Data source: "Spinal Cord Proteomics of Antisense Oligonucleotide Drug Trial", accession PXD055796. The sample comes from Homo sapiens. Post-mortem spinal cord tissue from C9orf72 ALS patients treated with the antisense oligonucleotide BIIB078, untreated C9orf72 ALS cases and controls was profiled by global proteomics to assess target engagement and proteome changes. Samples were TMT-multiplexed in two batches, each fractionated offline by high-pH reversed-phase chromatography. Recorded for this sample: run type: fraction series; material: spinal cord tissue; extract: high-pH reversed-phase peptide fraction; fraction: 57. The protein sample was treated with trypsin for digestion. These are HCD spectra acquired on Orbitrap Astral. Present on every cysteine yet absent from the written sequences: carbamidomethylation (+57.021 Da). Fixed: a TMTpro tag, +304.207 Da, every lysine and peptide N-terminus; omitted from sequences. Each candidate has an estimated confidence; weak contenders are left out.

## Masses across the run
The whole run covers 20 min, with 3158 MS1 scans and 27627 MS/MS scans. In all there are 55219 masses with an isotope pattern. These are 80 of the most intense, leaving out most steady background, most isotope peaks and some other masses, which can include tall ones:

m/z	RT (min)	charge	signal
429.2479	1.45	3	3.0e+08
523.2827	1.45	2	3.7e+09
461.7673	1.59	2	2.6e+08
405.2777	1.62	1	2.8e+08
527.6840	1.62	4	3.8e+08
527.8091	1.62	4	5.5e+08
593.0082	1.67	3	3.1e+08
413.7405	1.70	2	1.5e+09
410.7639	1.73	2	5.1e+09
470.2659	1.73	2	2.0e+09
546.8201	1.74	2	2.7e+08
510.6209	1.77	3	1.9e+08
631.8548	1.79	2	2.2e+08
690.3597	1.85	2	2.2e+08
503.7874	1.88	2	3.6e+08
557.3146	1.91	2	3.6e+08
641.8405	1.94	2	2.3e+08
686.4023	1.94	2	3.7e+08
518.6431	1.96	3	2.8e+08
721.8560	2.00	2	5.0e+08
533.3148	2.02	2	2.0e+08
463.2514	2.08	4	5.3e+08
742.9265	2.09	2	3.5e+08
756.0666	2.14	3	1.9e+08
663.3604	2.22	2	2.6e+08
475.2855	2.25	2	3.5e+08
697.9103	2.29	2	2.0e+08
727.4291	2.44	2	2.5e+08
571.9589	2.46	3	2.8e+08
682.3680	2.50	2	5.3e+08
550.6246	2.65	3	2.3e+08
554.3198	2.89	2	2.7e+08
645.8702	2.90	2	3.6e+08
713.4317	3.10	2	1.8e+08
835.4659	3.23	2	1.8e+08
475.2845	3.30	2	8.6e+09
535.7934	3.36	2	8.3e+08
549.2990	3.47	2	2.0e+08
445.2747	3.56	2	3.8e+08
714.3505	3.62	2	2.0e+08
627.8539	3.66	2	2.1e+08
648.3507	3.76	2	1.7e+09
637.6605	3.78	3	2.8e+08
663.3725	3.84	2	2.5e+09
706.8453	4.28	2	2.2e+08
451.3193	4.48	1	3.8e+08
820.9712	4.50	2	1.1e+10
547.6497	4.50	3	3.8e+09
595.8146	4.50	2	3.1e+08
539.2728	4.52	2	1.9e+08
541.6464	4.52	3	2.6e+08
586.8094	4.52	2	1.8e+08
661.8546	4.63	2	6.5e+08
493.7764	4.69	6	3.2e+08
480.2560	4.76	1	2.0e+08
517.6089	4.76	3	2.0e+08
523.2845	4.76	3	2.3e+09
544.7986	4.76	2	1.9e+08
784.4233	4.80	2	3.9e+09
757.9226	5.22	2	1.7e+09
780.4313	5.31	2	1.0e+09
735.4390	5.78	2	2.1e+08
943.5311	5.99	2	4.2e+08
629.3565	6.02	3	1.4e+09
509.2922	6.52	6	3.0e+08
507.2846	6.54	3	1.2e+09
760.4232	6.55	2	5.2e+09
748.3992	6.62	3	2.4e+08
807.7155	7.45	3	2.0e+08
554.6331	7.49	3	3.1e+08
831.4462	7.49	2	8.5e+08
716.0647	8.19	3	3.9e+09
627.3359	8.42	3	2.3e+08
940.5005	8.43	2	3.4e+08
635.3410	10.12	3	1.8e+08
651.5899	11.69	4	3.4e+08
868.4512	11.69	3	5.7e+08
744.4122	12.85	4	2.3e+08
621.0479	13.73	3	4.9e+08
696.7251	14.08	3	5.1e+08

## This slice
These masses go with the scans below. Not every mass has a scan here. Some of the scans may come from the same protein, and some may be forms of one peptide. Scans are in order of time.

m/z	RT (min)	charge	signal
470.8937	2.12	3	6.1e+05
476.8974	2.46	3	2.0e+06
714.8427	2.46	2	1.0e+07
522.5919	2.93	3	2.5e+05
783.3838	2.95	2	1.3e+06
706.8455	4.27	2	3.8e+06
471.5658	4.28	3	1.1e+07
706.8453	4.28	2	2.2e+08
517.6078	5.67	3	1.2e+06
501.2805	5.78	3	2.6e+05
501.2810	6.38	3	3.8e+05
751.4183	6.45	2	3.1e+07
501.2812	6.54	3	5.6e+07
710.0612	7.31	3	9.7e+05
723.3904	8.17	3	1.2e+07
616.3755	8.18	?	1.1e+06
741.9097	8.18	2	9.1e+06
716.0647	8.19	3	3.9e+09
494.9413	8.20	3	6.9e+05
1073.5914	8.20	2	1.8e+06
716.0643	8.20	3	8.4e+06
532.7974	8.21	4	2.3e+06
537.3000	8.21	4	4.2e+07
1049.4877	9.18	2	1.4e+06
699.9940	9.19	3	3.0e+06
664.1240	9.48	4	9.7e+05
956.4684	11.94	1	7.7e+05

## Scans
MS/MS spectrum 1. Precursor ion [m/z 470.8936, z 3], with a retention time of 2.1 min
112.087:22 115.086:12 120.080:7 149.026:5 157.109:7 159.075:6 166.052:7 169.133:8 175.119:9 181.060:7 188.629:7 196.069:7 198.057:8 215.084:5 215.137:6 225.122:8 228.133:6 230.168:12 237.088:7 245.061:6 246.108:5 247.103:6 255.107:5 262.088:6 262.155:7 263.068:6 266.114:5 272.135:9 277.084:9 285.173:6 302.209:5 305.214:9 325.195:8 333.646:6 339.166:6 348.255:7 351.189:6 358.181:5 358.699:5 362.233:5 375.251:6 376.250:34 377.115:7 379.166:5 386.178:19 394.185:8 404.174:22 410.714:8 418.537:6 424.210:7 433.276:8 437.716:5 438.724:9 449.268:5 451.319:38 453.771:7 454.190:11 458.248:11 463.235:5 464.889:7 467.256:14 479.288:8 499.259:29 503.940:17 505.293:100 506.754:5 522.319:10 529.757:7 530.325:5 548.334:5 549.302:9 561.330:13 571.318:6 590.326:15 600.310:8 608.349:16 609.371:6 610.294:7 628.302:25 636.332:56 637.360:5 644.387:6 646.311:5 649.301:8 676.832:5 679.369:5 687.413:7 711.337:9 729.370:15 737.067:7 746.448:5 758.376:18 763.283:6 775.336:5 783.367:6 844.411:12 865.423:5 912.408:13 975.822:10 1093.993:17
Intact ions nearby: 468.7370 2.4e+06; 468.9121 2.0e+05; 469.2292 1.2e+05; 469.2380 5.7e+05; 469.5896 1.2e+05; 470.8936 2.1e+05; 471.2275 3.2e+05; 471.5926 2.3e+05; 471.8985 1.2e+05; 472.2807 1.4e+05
Marked peaks:
175.119  y1
272.135  y2
386.178  y3
499.259  y4
628.302  y5
775.336  y6
376.250  b1
505.293  b2
636.332  b3
783.367  b4
912.408  b5
157.109  y1-H2O
255.107  y2-NH3
610.294  y5-H2O
711.337  y6-CH4SO
379.166  y6-H2O++
348.255  a1
464.889  parent-H2O+++
454.190  internal ELND(-h2o)
112.087  immonium R-NH3
305.214  cleaved tag
Hits:
1. AEMM(ox)ELND(-h2o)R (prob. 90%)

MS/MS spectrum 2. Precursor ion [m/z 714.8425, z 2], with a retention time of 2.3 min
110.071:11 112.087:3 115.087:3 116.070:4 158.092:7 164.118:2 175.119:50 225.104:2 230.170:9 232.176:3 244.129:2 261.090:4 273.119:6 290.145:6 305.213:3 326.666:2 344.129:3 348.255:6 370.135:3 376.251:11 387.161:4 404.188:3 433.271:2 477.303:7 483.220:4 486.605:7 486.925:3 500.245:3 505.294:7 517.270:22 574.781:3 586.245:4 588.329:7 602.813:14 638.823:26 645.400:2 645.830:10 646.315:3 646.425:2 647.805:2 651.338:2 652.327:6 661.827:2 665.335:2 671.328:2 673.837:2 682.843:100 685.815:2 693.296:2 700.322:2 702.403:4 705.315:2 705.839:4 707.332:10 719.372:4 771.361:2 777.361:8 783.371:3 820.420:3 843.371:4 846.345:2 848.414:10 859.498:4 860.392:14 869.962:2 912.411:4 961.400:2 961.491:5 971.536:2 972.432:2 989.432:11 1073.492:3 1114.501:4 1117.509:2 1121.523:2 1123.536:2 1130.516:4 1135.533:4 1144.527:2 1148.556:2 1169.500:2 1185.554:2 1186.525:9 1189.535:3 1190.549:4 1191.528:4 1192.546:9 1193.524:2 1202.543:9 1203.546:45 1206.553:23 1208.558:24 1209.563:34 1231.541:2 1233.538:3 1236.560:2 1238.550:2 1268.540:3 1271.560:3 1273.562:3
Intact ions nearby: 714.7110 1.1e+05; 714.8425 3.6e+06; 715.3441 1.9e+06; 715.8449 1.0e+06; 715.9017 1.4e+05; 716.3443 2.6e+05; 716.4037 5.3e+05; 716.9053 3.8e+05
Against scan 1, the neutral mass is about 18.01 Da heavier. Recurring here: scan 1's b1, b2, b4, b5 and y1. Moved by the same mass: that scan's y2 to 290.145, y3 to 404.188, y4 to 517.270, y5 to 646.315.
Marked peaks:
175.119  y1
290.145  y2
404.188  y3
517.270  y4
646.315  y5
777.361  y6
376.251  b1
505.294  b2
652.327  b3
783.371  b4
912.411  b5
158.092  y1-NH3
273.119  y2-NH3
387.161  y3-NH3
500.245  y4-NH3
860.392  y7-CH4SO
989.432  y8-CH4SO
588.329  b3-CH4SO
719.372  b4-CH4SO
848.414  b5-CH4SO
961.491  b6-CH4SO
1121.523  b7-H2O
1236.560  b8-H2O
348.255  a1
477.303  a2
682.843  parent-CH4SO++
705.839  parent-H2O++
112.087  immonium R-NH3
305.213  cleaved tag
Hits:
1. AEM(ox)MELNDR (prob. 99%)

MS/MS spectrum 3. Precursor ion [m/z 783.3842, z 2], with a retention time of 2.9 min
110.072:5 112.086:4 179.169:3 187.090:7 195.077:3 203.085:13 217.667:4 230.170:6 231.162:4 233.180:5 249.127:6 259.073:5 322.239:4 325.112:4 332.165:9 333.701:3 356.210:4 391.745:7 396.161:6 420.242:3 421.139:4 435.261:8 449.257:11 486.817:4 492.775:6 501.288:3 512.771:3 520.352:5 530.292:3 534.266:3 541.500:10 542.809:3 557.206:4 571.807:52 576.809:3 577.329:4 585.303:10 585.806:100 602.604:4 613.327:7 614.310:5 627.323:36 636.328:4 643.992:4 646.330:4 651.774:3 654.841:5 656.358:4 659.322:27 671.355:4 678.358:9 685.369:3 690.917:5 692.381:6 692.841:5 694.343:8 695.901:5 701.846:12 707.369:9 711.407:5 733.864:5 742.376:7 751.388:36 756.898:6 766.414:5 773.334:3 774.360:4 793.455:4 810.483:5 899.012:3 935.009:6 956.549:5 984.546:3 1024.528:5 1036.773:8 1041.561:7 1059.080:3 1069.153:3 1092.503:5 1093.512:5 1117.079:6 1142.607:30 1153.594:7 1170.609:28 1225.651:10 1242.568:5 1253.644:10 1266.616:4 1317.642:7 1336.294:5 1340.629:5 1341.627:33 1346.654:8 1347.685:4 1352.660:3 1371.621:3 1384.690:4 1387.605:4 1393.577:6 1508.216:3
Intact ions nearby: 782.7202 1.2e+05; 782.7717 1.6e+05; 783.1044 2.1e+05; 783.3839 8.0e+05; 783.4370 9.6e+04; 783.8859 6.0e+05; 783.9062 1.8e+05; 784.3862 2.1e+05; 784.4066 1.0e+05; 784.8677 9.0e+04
Marked peaks:
249.127  y2
396.161  y3
711.407  b3
810.483  b4
449.257  b5++
984.546  b6
492.775  b6++
1041.561  b7
1170.609  b8
585.806  b8++
1317.642  b9
659.322  b9++
332.165  y3-CH4SO
793.455  b4-NH3
1024.528  b7-NH3
512.771  b7-NH3++
1153.594  b8-NH3
576.809  b8-H2O++
1253.644  b9-CH4SO
1384.690  b10-CH4SO
520.352  a2
956.549  a6
1142.607  a8
751.388  parent-CH4SO++
421.139  internal SGEM(ox)
112.086  immonium R-NH3
Hits:
1. RSYVSSGEM(ox)MV (prob. 99%)

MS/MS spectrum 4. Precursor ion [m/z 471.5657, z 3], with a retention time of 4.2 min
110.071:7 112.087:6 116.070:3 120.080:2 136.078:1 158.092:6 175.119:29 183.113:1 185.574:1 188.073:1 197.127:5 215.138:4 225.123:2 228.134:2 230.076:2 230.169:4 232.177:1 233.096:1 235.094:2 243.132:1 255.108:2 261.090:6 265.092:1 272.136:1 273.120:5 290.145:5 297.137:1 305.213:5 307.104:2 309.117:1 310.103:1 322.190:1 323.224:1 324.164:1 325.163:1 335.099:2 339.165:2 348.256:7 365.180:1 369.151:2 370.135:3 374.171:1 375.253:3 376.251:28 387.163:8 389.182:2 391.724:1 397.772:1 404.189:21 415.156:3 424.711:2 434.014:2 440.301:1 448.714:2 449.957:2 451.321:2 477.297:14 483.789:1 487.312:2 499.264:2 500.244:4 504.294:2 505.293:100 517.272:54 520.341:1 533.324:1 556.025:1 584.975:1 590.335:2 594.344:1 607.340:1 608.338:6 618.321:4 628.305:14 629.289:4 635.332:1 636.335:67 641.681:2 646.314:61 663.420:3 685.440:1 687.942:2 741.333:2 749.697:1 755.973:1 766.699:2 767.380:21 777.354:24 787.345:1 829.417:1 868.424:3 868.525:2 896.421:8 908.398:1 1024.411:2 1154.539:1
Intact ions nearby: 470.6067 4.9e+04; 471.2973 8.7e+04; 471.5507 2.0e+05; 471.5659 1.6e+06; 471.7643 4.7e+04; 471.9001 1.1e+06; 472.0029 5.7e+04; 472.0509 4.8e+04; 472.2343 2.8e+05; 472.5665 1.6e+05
Compared with scan 2, this peptide measures about 16.00 Da lighter. Recurring here: that scan's b1, b2, y1, y2, y3, y4, y5 and y6. Moved by the same mass: scan 2's b3 to 636.335, b4 to 767.380, b5 to 896.421.
Marked peaks:
175.119  y1
290.145  y2
404.189  y3
517.272  y4
646.314  y5
777.354  y6
389.182  y6++
908.398  y7
376.251  b1
505.293  b2
636.335  b3
767.380  b4
896.421  b5
158.092  y1-NH3
272.136  y2-H2O
273.120  y2-NH3
387.163  y3-NH3
499.264  y4-H2O
500.244  y4-NH3
628.305  y5-H2O
629.289  y5-NH3
618.321  b3-H2O
348.256  a1
477.297  a2
608.338  a3
868.424  a5
215.138  internal EL-CO
225.123  internal EL-H2O
228.134  internal LN
230.076  internal ND
233.096  internal EM-CO
243.132  internal EL
261.090  internal EM
374.171  internal MEL
112.087  immonium R-NH3
305.213  cleaved tag
Hits:
1. AEMMELNDR (prob. 99%)

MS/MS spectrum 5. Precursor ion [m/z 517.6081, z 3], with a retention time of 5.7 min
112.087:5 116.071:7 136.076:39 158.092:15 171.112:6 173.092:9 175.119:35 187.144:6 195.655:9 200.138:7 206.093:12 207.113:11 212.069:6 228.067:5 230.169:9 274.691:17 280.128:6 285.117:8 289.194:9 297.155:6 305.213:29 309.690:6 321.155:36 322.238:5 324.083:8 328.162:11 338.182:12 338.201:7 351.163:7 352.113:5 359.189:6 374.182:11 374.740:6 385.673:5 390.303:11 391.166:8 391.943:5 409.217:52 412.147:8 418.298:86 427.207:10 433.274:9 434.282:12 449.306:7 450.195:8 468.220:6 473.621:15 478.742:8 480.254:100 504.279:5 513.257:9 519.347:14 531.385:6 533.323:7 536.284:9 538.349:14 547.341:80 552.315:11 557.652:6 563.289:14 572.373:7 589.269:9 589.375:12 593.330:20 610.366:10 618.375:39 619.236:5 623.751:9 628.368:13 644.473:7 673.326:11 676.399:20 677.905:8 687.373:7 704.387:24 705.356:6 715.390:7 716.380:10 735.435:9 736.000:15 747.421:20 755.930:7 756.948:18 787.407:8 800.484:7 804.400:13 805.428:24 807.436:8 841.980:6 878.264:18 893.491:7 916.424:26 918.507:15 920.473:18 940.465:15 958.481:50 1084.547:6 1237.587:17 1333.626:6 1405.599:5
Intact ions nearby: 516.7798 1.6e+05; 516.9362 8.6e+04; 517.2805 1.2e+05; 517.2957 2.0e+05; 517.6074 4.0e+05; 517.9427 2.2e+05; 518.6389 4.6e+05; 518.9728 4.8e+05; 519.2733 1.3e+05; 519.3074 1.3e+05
Marked peaks:
175.119  y1
338.182  y2
409.217  y3
480.254  y4
804.400  y7
418.298  b1
547.341  b2
618.375  b3
747.421  b4
958.481  b6
158.092  y1-NH3
321.155  y2-NH3
673.326  y6-NH3
916.424  y8-NH3
940.465  b6-H2O
390.303  a1
519.347  a2
212.069  internal NN(-nh3)
412.147  internal AENN(-nh3)
112.087  immonium R-NH3
136.076  immonium Y
305.213  cleaved tag
Hits:
1. LEAENN(-nh3)LAAYR (prob. 65%)
2. LEAEN(-nh3)NLAAYR (prob. 10%)

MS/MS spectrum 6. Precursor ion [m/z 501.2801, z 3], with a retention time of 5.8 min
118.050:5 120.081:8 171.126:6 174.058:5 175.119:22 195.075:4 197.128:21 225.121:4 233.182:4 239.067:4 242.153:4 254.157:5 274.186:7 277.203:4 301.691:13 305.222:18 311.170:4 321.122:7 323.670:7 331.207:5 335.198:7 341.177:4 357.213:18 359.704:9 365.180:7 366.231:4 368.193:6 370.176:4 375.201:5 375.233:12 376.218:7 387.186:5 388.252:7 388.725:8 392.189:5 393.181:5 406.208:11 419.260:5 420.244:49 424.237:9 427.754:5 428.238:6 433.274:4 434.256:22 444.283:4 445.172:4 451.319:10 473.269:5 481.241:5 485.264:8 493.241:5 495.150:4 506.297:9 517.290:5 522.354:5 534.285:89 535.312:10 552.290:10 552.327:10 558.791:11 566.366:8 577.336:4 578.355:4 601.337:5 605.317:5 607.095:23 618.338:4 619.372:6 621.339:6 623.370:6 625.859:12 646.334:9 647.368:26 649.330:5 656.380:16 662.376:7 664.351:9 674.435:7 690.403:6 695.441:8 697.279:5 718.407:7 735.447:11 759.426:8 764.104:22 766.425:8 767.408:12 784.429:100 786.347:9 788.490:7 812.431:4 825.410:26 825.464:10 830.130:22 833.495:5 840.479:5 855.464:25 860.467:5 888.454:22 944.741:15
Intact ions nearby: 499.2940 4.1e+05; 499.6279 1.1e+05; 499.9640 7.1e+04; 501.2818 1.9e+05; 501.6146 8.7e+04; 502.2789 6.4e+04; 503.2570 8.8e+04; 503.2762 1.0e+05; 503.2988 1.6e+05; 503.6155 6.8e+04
Marked peaks:
175.119  y1
274.186  y2
375.233  y3
656.380  y6
784.429  y7
855.464  y8
428.238  y8++
420.244  b1
534.285  b2
647.368  b3
718.407  b4
766.425  y7-H2O
767.408  y7-NH3
506.297  a2
619.372  a3
Hits:
1. DNLAQD(-h2o)LATVR (prob. 70%)
2. DNLAQDLAT(-h2o)VR (prob. 10%)

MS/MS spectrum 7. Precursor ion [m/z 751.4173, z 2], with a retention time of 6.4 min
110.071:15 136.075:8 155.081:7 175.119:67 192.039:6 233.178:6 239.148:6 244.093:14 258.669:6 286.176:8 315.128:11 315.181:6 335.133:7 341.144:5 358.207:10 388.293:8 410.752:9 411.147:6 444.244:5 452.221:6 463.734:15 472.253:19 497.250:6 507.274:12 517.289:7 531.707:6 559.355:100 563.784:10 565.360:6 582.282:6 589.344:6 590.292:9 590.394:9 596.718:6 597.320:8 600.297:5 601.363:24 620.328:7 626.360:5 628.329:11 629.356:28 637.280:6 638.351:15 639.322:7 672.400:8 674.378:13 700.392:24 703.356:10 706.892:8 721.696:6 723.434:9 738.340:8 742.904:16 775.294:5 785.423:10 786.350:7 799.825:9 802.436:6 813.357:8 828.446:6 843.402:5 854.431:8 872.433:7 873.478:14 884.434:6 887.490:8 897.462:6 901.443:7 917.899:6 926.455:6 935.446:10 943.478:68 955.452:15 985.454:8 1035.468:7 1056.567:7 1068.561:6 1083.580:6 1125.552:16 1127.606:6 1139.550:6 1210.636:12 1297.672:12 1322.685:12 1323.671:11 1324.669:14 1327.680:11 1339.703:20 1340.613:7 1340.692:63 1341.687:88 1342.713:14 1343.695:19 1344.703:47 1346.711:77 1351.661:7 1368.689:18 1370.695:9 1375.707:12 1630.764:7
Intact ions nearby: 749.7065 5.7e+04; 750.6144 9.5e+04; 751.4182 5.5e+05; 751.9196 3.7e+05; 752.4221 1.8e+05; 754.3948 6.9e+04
Marked peaks:
175.119  y1
559.355  y5
674.378  y6
802.436  y7
873.478  y8
629.356  b3
700.392  b4
828.446  b5
943.478  b6
1056.567  b7
1127.606  b8
358.207  y3-NH3
1083.580  y10-NH3
926.455  b6-NH3
1210.636  b9-H2O
601.363  a3
672.400  a4
742.904  parent-NH3++
286.176  internal LAT
315.128  internal AQD
Hits:
1. D(-h2o)NLAQDLATVR (prob. 90%)

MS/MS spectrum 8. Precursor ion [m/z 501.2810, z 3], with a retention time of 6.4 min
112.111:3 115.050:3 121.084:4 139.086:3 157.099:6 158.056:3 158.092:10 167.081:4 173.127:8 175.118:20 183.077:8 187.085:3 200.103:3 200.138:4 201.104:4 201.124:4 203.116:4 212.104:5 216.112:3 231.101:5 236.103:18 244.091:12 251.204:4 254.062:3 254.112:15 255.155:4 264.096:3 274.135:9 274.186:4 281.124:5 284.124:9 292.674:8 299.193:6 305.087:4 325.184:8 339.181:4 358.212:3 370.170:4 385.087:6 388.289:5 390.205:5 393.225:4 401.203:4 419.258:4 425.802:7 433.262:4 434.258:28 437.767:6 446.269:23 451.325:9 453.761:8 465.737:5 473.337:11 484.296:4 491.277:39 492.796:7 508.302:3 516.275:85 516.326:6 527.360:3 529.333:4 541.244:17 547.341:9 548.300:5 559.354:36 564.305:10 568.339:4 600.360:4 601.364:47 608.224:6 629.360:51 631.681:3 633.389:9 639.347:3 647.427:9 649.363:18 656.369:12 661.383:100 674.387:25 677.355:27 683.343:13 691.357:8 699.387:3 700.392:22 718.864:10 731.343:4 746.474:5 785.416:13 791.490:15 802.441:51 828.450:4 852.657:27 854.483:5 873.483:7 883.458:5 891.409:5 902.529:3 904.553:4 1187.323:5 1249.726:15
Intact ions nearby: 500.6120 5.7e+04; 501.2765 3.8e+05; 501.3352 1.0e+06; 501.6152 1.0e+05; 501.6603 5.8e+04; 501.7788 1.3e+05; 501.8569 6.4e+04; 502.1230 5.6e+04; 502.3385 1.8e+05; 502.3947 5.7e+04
The same neutral mass as scan 7, in a different charge state and at about the same time. Shared peaks include that scan's b3, b4, b5, y1, y5, y6, y7 and y8.
Marked peaks:
175.118  y1
274.186  y2
446.269  y4
559.354  y5
674.387  y6
802.441  y7
873.483  y8
516.275  b2
629.360  b3
700.392  b4
828.450  b5
158.092  y1-NH3
358.212  y3-NH3
656.369  y6-H2O
785.416  y7-NH3
601.364  a3
401.203  internal DLAT
Hits:
1. D(-h2o)NLAQDLATVR (prob. 85%)

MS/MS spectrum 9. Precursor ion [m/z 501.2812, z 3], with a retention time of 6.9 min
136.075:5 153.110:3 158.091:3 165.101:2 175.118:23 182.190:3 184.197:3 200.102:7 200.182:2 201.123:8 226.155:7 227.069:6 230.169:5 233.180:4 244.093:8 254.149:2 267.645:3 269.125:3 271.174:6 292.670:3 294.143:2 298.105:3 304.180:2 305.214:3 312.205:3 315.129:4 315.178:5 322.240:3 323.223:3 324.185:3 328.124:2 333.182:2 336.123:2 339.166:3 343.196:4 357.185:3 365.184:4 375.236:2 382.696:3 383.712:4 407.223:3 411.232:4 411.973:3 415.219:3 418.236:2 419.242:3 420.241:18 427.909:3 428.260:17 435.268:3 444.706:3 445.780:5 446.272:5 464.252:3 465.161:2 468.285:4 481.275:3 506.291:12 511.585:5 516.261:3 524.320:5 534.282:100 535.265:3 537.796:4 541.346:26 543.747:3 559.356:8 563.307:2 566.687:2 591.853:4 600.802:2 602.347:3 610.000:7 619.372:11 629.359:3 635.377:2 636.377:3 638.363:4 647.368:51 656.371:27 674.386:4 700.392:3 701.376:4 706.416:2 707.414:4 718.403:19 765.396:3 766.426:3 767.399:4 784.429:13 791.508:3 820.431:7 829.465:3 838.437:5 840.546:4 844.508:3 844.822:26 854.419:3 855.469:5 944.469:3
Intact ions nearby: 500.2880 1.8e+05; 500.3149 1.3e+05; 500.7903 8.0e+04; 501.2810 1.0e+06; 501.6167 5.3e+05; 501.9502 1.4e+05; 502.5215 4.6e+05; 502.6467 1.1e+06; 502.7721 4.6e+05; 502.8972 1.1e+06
Marked peaks: -
Hits: unknown

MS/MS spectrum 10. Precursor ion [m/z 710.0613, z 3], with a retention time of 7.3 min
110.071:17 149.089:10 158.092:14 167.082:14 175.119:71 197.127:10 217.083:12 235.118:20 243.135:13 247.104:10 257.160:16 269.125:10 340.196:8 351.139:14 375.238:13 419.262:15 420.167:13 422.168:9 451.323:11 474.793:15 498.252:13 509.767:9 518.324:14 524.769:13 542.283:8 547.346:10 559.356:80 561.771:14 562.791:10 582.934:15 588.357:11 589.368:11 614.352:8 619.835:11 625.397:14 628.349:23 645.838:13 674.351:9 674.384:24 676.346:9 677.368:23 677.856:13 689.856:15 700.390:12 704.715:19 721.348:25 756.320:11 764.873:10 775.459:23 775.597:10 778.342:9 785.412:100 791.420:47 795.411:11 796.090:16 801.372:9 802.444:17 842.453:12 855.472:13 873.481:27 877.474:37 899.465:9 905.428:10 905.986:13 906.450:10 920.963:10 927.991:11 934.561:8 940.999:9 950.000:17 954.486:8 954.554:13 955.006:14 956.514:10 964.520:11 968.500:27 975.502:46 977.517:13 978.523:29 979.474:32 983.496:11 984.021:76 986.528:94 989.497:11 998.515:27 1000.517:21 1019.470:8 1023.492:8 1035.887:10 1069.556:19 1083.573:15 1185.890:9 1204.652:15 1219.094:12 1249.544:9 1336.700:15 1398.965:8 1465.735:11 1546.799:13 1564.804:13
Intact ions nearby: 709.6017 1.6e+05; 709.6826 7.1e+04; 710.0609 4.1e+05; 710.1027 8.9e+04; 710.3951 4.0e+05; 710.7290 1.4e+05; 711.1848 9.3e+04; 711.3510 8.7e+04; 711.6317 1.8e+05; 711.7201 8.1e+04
Against scan 8, the neutral mass is about 626.34 Da heavier. The peaks in common include that scan's y1, y5, y6, y7 and y8.
Marked peaks:
175.119  y1
375.238  y3
559.356  y5
674.384  y6
802.444  y7
873.481  y8
677.368  y12++
791.420  y14++
547.346  b2
775.459  b4
628.349  b8++
785.412  b11++
877.474  b13++
927.991  b14++
158.092  y1-NH3
257.160  y2-NH3
855.472  y8-H2O
1083.573  y10-NH3
1336.700  y12-NH3
1465.735  y13-NH3
1564.804  y14-NH3
619.835  b8-NH3++
Hits:
1. LEVERD(-h2o)NLAQDLATVR (prob. 85%)

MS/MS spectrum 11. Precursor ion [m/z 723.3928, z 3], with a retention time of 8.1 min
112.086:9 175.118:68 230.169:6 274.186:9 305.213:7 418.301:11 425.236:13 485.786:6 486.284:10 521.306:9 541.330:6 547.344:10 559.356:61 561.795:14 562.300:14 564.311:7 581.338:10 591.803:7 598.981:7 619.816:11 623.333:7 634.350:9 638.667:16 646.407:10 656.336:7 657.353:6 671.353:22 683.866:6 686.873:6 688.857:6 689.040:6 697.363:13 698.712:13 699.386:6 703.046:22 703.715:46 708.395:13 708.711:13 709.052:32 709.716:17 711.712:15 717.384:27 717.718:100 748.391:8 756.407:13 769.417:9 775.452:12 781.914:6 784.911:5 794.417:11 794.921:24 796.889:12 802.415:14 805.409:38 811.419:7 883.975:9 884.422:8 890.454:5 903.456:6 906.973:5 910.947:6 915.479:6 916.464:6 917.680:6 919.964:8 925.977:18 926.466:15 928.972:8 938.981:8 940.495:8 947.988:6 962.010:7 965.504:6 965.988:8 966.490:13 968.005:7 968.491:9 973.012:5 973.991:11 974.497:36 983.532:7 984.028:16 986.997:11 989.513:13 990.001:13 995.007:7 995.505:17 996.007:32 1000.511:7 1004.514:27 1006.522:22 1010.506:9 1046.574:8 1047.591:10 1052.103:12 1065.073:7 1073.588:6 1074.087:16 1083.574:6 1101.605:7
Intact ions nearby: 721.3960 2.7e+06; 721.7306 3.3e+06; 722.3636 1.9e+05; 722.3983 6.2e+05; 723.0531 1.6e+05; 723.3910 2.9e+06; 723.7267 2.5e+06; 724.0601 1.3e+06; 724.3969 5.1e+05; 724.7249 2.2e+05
Marked peaks: -
Hits: unassigned

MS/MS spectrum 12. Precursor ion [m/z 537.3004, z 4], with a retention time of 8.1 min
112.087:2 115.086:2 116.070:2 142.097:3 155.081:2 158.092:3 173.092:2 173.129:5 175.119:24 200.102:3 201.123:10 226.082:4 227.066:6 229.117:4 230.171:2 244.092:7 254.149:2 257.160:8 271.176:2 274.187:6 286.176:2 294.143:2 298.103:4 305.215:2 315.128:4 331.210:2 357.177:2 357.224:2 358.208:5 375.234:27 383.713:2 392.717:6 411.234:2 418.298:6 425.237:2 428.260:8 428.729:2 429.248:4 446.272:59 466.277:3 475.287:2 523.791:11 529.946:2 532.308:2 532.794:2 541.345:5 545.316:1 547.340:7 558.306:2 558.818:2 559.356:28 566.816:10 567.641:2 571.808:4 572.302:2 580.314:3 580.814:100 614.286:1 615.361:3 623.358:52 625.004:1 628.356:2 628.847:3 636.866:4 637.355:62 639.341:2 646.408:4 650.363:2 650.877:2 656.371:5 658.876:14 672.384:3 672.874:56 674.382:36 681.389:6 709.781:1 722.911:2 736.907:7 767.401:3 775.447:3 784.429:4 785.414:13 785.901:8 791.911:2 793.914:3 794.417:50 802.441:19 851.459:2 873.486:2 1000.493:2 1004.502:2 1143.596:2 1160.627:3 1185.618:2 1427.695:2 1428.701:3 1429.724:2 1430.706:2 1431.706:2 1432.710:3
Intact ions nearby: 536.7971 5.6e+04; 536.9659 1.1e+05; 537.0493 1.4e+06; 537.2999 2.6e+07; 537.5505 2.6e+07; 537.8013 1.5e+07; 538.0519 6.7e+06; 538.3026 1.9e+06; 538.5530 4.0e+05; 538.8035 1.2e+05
Against scan 10, this peptide measures about 18.01 Da heavier. Recurring here: scan 10's b2, b4, y1, y3, y5, y6, y7 and y8. Shifted by that mass, divided by the ion's charge: that scan's b8++ to 637.355, b11++ to 794.417.
Marked peaks:
175.119  y1
274.187  y2
375.234  y3
446.272  y4
559.356  y5
674.382  y6
802.441  y7
873.486  y8
418.298  b1
547.340  b2
646.408  b3
775.447  b4
466.277  b5++
523.791  b6++
1160.627  b7
580.814  b7++
637.355  b8++
672.874  b9++
736.907  b10++
794.417  b11++
158.092  y1-NH3
257.160  y2-NH3
357.224  y3-H2O
358.208  y3-NH3
428.260  y4-H2O
429.248  y4-NH3
541.345  y5-H2O
271.176  y5-H2O++
656.371  y6-H2O
784.429  y7-H2O
785.414  y7-NH3
392.717  y7-H2O++
428.729  y8-NH3++
791.911  y14-NH3++
1143.596  b7-NH3
571.808  b7-H2O++
572.302  b7-NH3++
628.356  b8-H2O++
628.847  b8-NH3++
785.901  b11-NH3++
532.794  parent-H2O++++
155.081  internal AT-H2O
173.092  internal AT
173.129  internal TV-CO
200.102  internal AQ
201.123  internal TV
229.117  internal EV
244.092  internal QD
286.176  internal LAT
315.128  internal AQD
357.177  internal QDL
112.087  immonium R-NH3
305.215  cleaved tag
Hits:
1. LEVERDNLAQDLATVR (prob. 99%)

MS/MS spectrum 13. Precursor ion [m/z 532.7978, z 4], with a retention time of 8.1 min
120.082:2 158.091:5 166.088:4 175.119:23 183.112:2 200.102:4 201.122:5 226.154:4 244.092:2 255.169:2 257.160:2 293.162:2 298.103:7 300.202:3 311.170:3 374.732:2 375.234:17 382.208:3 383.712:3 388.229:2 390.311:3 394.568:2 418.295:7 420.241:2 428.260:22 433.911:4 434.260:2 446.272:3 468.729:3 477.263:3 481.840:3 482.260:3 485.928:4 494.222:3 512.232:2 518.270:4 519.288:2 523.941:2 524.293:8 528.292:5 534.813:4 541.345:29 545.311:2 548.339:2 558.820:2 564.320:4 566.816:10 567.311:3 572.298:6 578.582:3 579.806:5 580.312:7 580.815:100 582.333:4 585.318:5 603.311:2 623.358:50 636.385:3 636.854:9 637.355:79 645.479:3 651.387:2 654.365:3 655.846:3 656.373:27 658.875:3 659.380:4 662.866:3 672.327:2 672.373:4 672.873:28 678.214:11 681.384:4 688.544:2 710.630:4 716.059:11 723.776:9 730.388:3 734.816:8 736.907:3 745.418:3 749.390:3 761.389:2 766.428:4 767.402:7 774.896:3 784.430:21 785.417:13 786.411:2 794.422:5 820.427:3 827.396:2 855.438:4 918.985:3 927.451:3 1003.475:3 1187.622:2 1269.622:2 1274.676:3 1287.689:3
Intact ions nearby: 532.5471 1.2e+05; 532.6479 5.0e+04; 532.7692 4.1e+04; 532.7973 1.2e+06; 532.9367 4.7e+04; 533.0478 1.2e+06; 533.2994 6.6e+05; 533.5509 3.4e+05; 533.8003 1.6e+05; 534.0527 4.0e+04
Marked peaks:
175.119  y1
428.260  y4
541.345  y5
656.373  y6
784.430  y7
418.295  b1
580.815  b7++
637.355  b8++
672.873  b9++
736.907  b10++
794.422  b11++
158.091  y1-NH3
257.160  y2-NH3
766.428  y7-H2O
767.402  y7-NH3
383.712  y7-H2O++
572.298  b7-NH3++
785.417  b11-H2O++
918.985  b14-H2O++
528.292  parent-H2O++++
183.112  internal T(-h2o)V
200.102  internal AQ
244.092  internal QD
Hits:
1. LEVERDNLAQDLAT(-h2o)VR (prob. 45%)
2. LEVERDNLAQD(-h2o)LATVR (prob. 15%)

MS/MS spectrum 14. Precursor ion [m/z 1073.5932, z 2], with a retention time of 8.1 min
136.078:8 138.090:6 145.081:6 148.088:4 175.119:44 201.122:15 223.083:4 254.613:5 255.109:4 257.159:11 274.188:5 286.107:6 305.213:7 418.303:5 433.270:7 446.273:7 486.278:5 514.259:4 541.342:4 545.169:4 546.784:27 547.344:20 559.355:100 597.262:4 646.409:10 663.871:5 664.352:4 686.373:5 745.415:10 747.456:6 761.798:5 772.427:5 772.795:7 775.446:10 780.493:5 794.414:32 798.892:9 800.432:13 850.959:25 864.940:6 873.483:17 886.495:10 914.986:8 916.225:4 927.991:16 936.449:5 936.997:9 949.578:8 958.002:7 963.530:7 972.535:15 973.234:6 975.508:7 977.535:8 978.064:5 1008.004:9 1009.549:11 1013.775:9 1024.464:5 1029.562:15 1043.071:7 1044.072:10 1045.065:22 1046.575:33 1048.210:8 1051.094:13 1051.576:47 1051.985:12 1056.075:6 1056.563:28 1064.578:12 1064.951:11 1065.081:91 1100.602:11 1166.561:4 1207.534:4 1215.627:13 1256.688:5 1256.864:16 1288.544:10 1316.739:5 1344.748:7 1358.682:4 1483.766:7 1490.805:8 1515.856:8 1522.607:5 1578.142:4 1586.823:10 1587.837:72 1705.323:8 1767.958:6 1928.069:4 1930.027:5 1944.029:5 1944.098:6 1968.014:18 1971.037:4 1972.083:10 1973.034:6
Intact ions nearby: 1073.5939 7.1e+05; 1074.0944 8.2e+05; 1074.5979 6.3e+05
The same neutral mass as scan 12, at another charge and at about the same time. Shared peaks include that scan's b3, b4, b11++, y1, y2, y4, y5 and y8.
Marked peaks:
175.119  y1
274.188  y2
446.273  y4
559.355  y5
873.483  y8
1100.602  y10
1215.627  y11
686.373  y12++
800.432  y14++
864.940  y15++
418.303  b1
547.344  b2
646.409  b3
775.446  b4
1046.575  b6
1344.748  b9
1587.837  b11
794.414  b11++
850.959  b12++
886.495  b13++
936.997  b14++
1972.083  b15
257.159  y2-NH3
541.342  y5-H2O
1483.766  y13-NH3
1029.562  b6-NH3
1256.688  b8-NH3
663.871  b9-H2O++
664.352  b9-NH3++
927.991  b14-H2O++
977.535  b15-H2O++
747.456  a4
1064.578  parent-H2O++
1065.081  parent-NH3++
201.122  internal TV
514.259  internal EVER
305.213  cleaved tag
Hits:
1. LEVERDNLAQDLATVR (prob. 99%)

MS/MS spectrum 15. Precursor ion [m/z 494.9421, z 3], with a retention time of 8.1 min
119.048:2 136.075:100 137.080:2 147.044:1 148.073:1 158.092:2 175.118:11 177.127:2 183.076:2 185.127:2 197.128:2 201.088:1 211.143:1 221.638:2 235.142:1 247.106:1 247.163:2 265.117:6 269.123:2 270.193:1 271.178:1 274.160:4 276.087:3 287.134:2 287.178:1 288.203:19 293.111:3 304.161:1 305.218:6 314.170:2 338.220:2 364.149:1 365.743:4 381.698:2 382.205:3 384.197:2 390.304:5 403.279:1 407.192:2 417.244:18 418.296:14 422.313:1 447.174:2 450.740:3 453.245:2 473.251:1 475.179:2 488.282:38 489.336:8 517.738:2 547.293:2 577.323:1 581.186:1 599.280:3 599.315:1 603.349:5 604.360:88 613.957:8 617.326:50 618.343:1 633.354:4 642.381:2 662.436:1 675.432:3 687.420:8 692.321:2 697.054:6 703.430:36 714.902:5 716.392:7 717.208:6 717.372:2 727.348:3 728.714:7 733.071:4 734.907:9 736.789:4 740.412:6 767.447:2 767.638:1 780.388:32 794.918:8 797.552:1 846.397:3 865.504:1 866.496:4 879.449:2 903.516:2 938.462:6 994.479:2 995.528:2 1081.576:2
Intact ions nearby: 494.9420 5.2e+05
Marked peaks:
175.118  y1
288.203  y2
417.244  y3
488.282  y4
617.326  y5
780.388  y6
879.449  y7
994.479  y8
418.296  b1
489.336  b2
604.360  b3
703.430  b4
866.496  b5
995.528  b6
158.092  y1-NH3
270.193  y2-H2O
271.178  y2-NH3
599.315  y5-H2O
381.698  y6-H2O++
390.304  a1
675.432  a4
201.088  internal Q(deam)A
265.117  internal YQ(deam)-CO
293.111  internal YQ(deam)
314.170  internal AEL
364.149  internal YQ(deam)A
136.075  immonium Y
137.080  immonium Y 13C
Hits:
1. LADVYQ(deam)AELR (prob. 99%)

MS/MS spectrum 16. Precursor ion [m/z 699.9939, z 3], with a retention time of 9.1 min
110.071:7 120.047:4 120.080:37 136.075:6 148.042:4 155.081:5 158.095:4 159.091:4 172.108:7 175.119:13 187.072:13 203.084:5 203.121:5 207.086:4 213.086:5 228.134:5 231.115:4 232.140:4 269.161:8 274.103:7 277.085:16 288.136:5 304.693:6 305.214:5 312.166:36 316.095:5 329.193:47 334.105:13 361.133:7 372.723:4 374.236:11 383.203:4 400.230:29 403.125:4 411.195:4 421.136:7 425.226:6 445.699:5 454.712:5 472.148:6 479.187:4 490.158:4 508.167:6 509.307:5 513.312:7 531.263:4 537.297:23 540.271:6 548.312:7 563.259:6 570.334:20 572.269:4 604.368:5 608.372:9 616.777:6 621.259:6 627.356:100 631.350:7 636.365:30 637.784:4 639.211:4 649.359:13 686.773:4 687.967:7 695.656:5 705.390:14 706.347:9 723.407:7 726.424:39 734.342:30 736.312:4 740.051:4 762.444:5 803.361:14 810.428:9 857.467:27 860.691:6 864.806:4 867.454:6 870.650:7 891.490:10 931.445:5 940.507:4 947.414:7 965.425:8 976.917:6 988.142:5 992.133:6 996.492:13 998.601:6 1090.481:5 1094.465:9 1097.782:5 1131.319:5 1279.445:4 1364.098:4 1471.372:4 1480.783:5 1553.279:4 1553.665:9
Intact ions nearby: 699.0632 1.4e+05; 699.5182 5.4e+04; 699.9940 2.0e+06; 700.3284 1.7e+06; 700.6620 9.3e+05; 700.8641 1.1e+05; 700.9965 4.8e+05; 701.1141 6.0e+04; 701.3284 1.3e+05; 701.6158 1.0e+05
Marked peaks:
175.119  y1
232.140  y2
329.193  y3
400.230  y4
513.312  y5
570.334  y6
627.356  y7
726.424  y8
857.467  y9
734.342  b3
965.425  b6
1094.465  b7
312.166  y3-NH3
383.203  y4-NH3
940.507  y10-CH4SO
537.297  b2-H3PO4
636.365  b3-H3PO4
803.361  b4-H2O
810.428  b5-H3PO4
867.454  b6-H3PO4
947.414  b6-H2O
996.492  b7-H3PO4
706.347  a3
155.081  internal PG
187.072  internal GE
203.121  internal MV-CO
228.134  internal GGL
231.115  internal MV
274.103  internal SGE
277.085  internal EM(ox)
288.136  internal MVG
316.095  internal GEM(ox)-H2O
334.105  internal GEM(ox)
361.133  internal SSGE
421.136  internal SGEM(ox)
136.075  immonium Y
305.214  cleaved tag
Hits:
1. S(ph)YVSSGEM(ox)MVGGLAPGR (prob. 99%)

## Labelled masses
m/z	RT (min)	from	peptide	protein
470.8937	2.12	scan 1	AEMM(ox)ELND(-h2o)R	GFAP
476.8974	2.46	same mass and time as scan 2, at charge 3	AEM(ox)MELNDR	GFAP
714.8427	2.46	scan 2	AEM(ox)MELNDR	GFAP
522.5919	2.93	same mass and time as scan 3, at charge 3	RSYVSSGEM(ox)MV	GFAP
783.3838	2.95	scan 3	RSYVSSGEM(ox)MV	GFAP
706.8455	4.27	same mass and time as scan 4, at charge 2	AEMMELNDR	GFAP
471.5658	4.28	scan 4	AEMMELNDR	GFAP
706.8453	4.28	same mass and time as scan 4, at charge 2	AEMMELNDR	GFAP
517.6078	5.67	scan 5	LEAENN(-nh3)LAAYR (uncertain)	GFAP, if the peptide is right
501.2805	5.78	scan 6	DNLAQD(-h2o)LATVR (site uncertain)	GFAP
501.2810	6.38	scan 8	D(-h2o)NLAQDLATVR	GFAP
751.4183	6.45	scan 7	D(-h2o)NLAQDLATVR	GFAP
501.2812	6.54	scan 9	unlabelled	-
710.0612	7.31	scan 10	LEVERD(-h2o)NLAQDLATVR	GFAP
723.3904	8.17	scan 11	unlabelled	-
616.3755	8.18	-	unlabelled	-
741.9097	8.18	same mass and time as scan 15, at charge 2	LADVYQ(deam)AELR	GFAP
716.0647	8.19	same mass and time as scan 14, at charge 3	LEVERDNLAQDLATVR	GFAP
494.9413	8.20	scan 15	LADVYQ(deam)AELR	GFAP
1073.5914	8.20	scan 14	LEVERDNLAQDLATVR	GFAP
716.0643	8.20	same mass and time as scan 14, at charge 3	LEVERDNLAQDLATVR	GFAP
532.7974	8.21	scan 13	LEVERDNLAQDLAT(-h2o)VR (only a guess)	GFAP, if the peptide is right
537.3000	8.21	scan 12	LEVERDNLAQDLATVR	GFAP
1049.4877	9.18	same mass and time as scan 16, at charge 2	S(ph)YVSSGEM(ox)MVGGLAPGR	GFAP
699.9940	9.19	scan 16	S(ph)YVSSGEM(ox)MVGGLAPGR	GFAP
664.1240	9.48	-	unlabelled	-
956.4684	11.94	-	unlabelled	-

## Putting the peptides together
- Scans 1, 2, 3, 4, 6, 7, 8, 10, 12, 14, 15 and 16: 6 peptides of Glial fibrillary acidic protein (GFAP, P14136). These scans cover residues 12-29, 71-79, 112-121 and 137-152 of its 432 residues. Scans 5 and 13 may belong here too.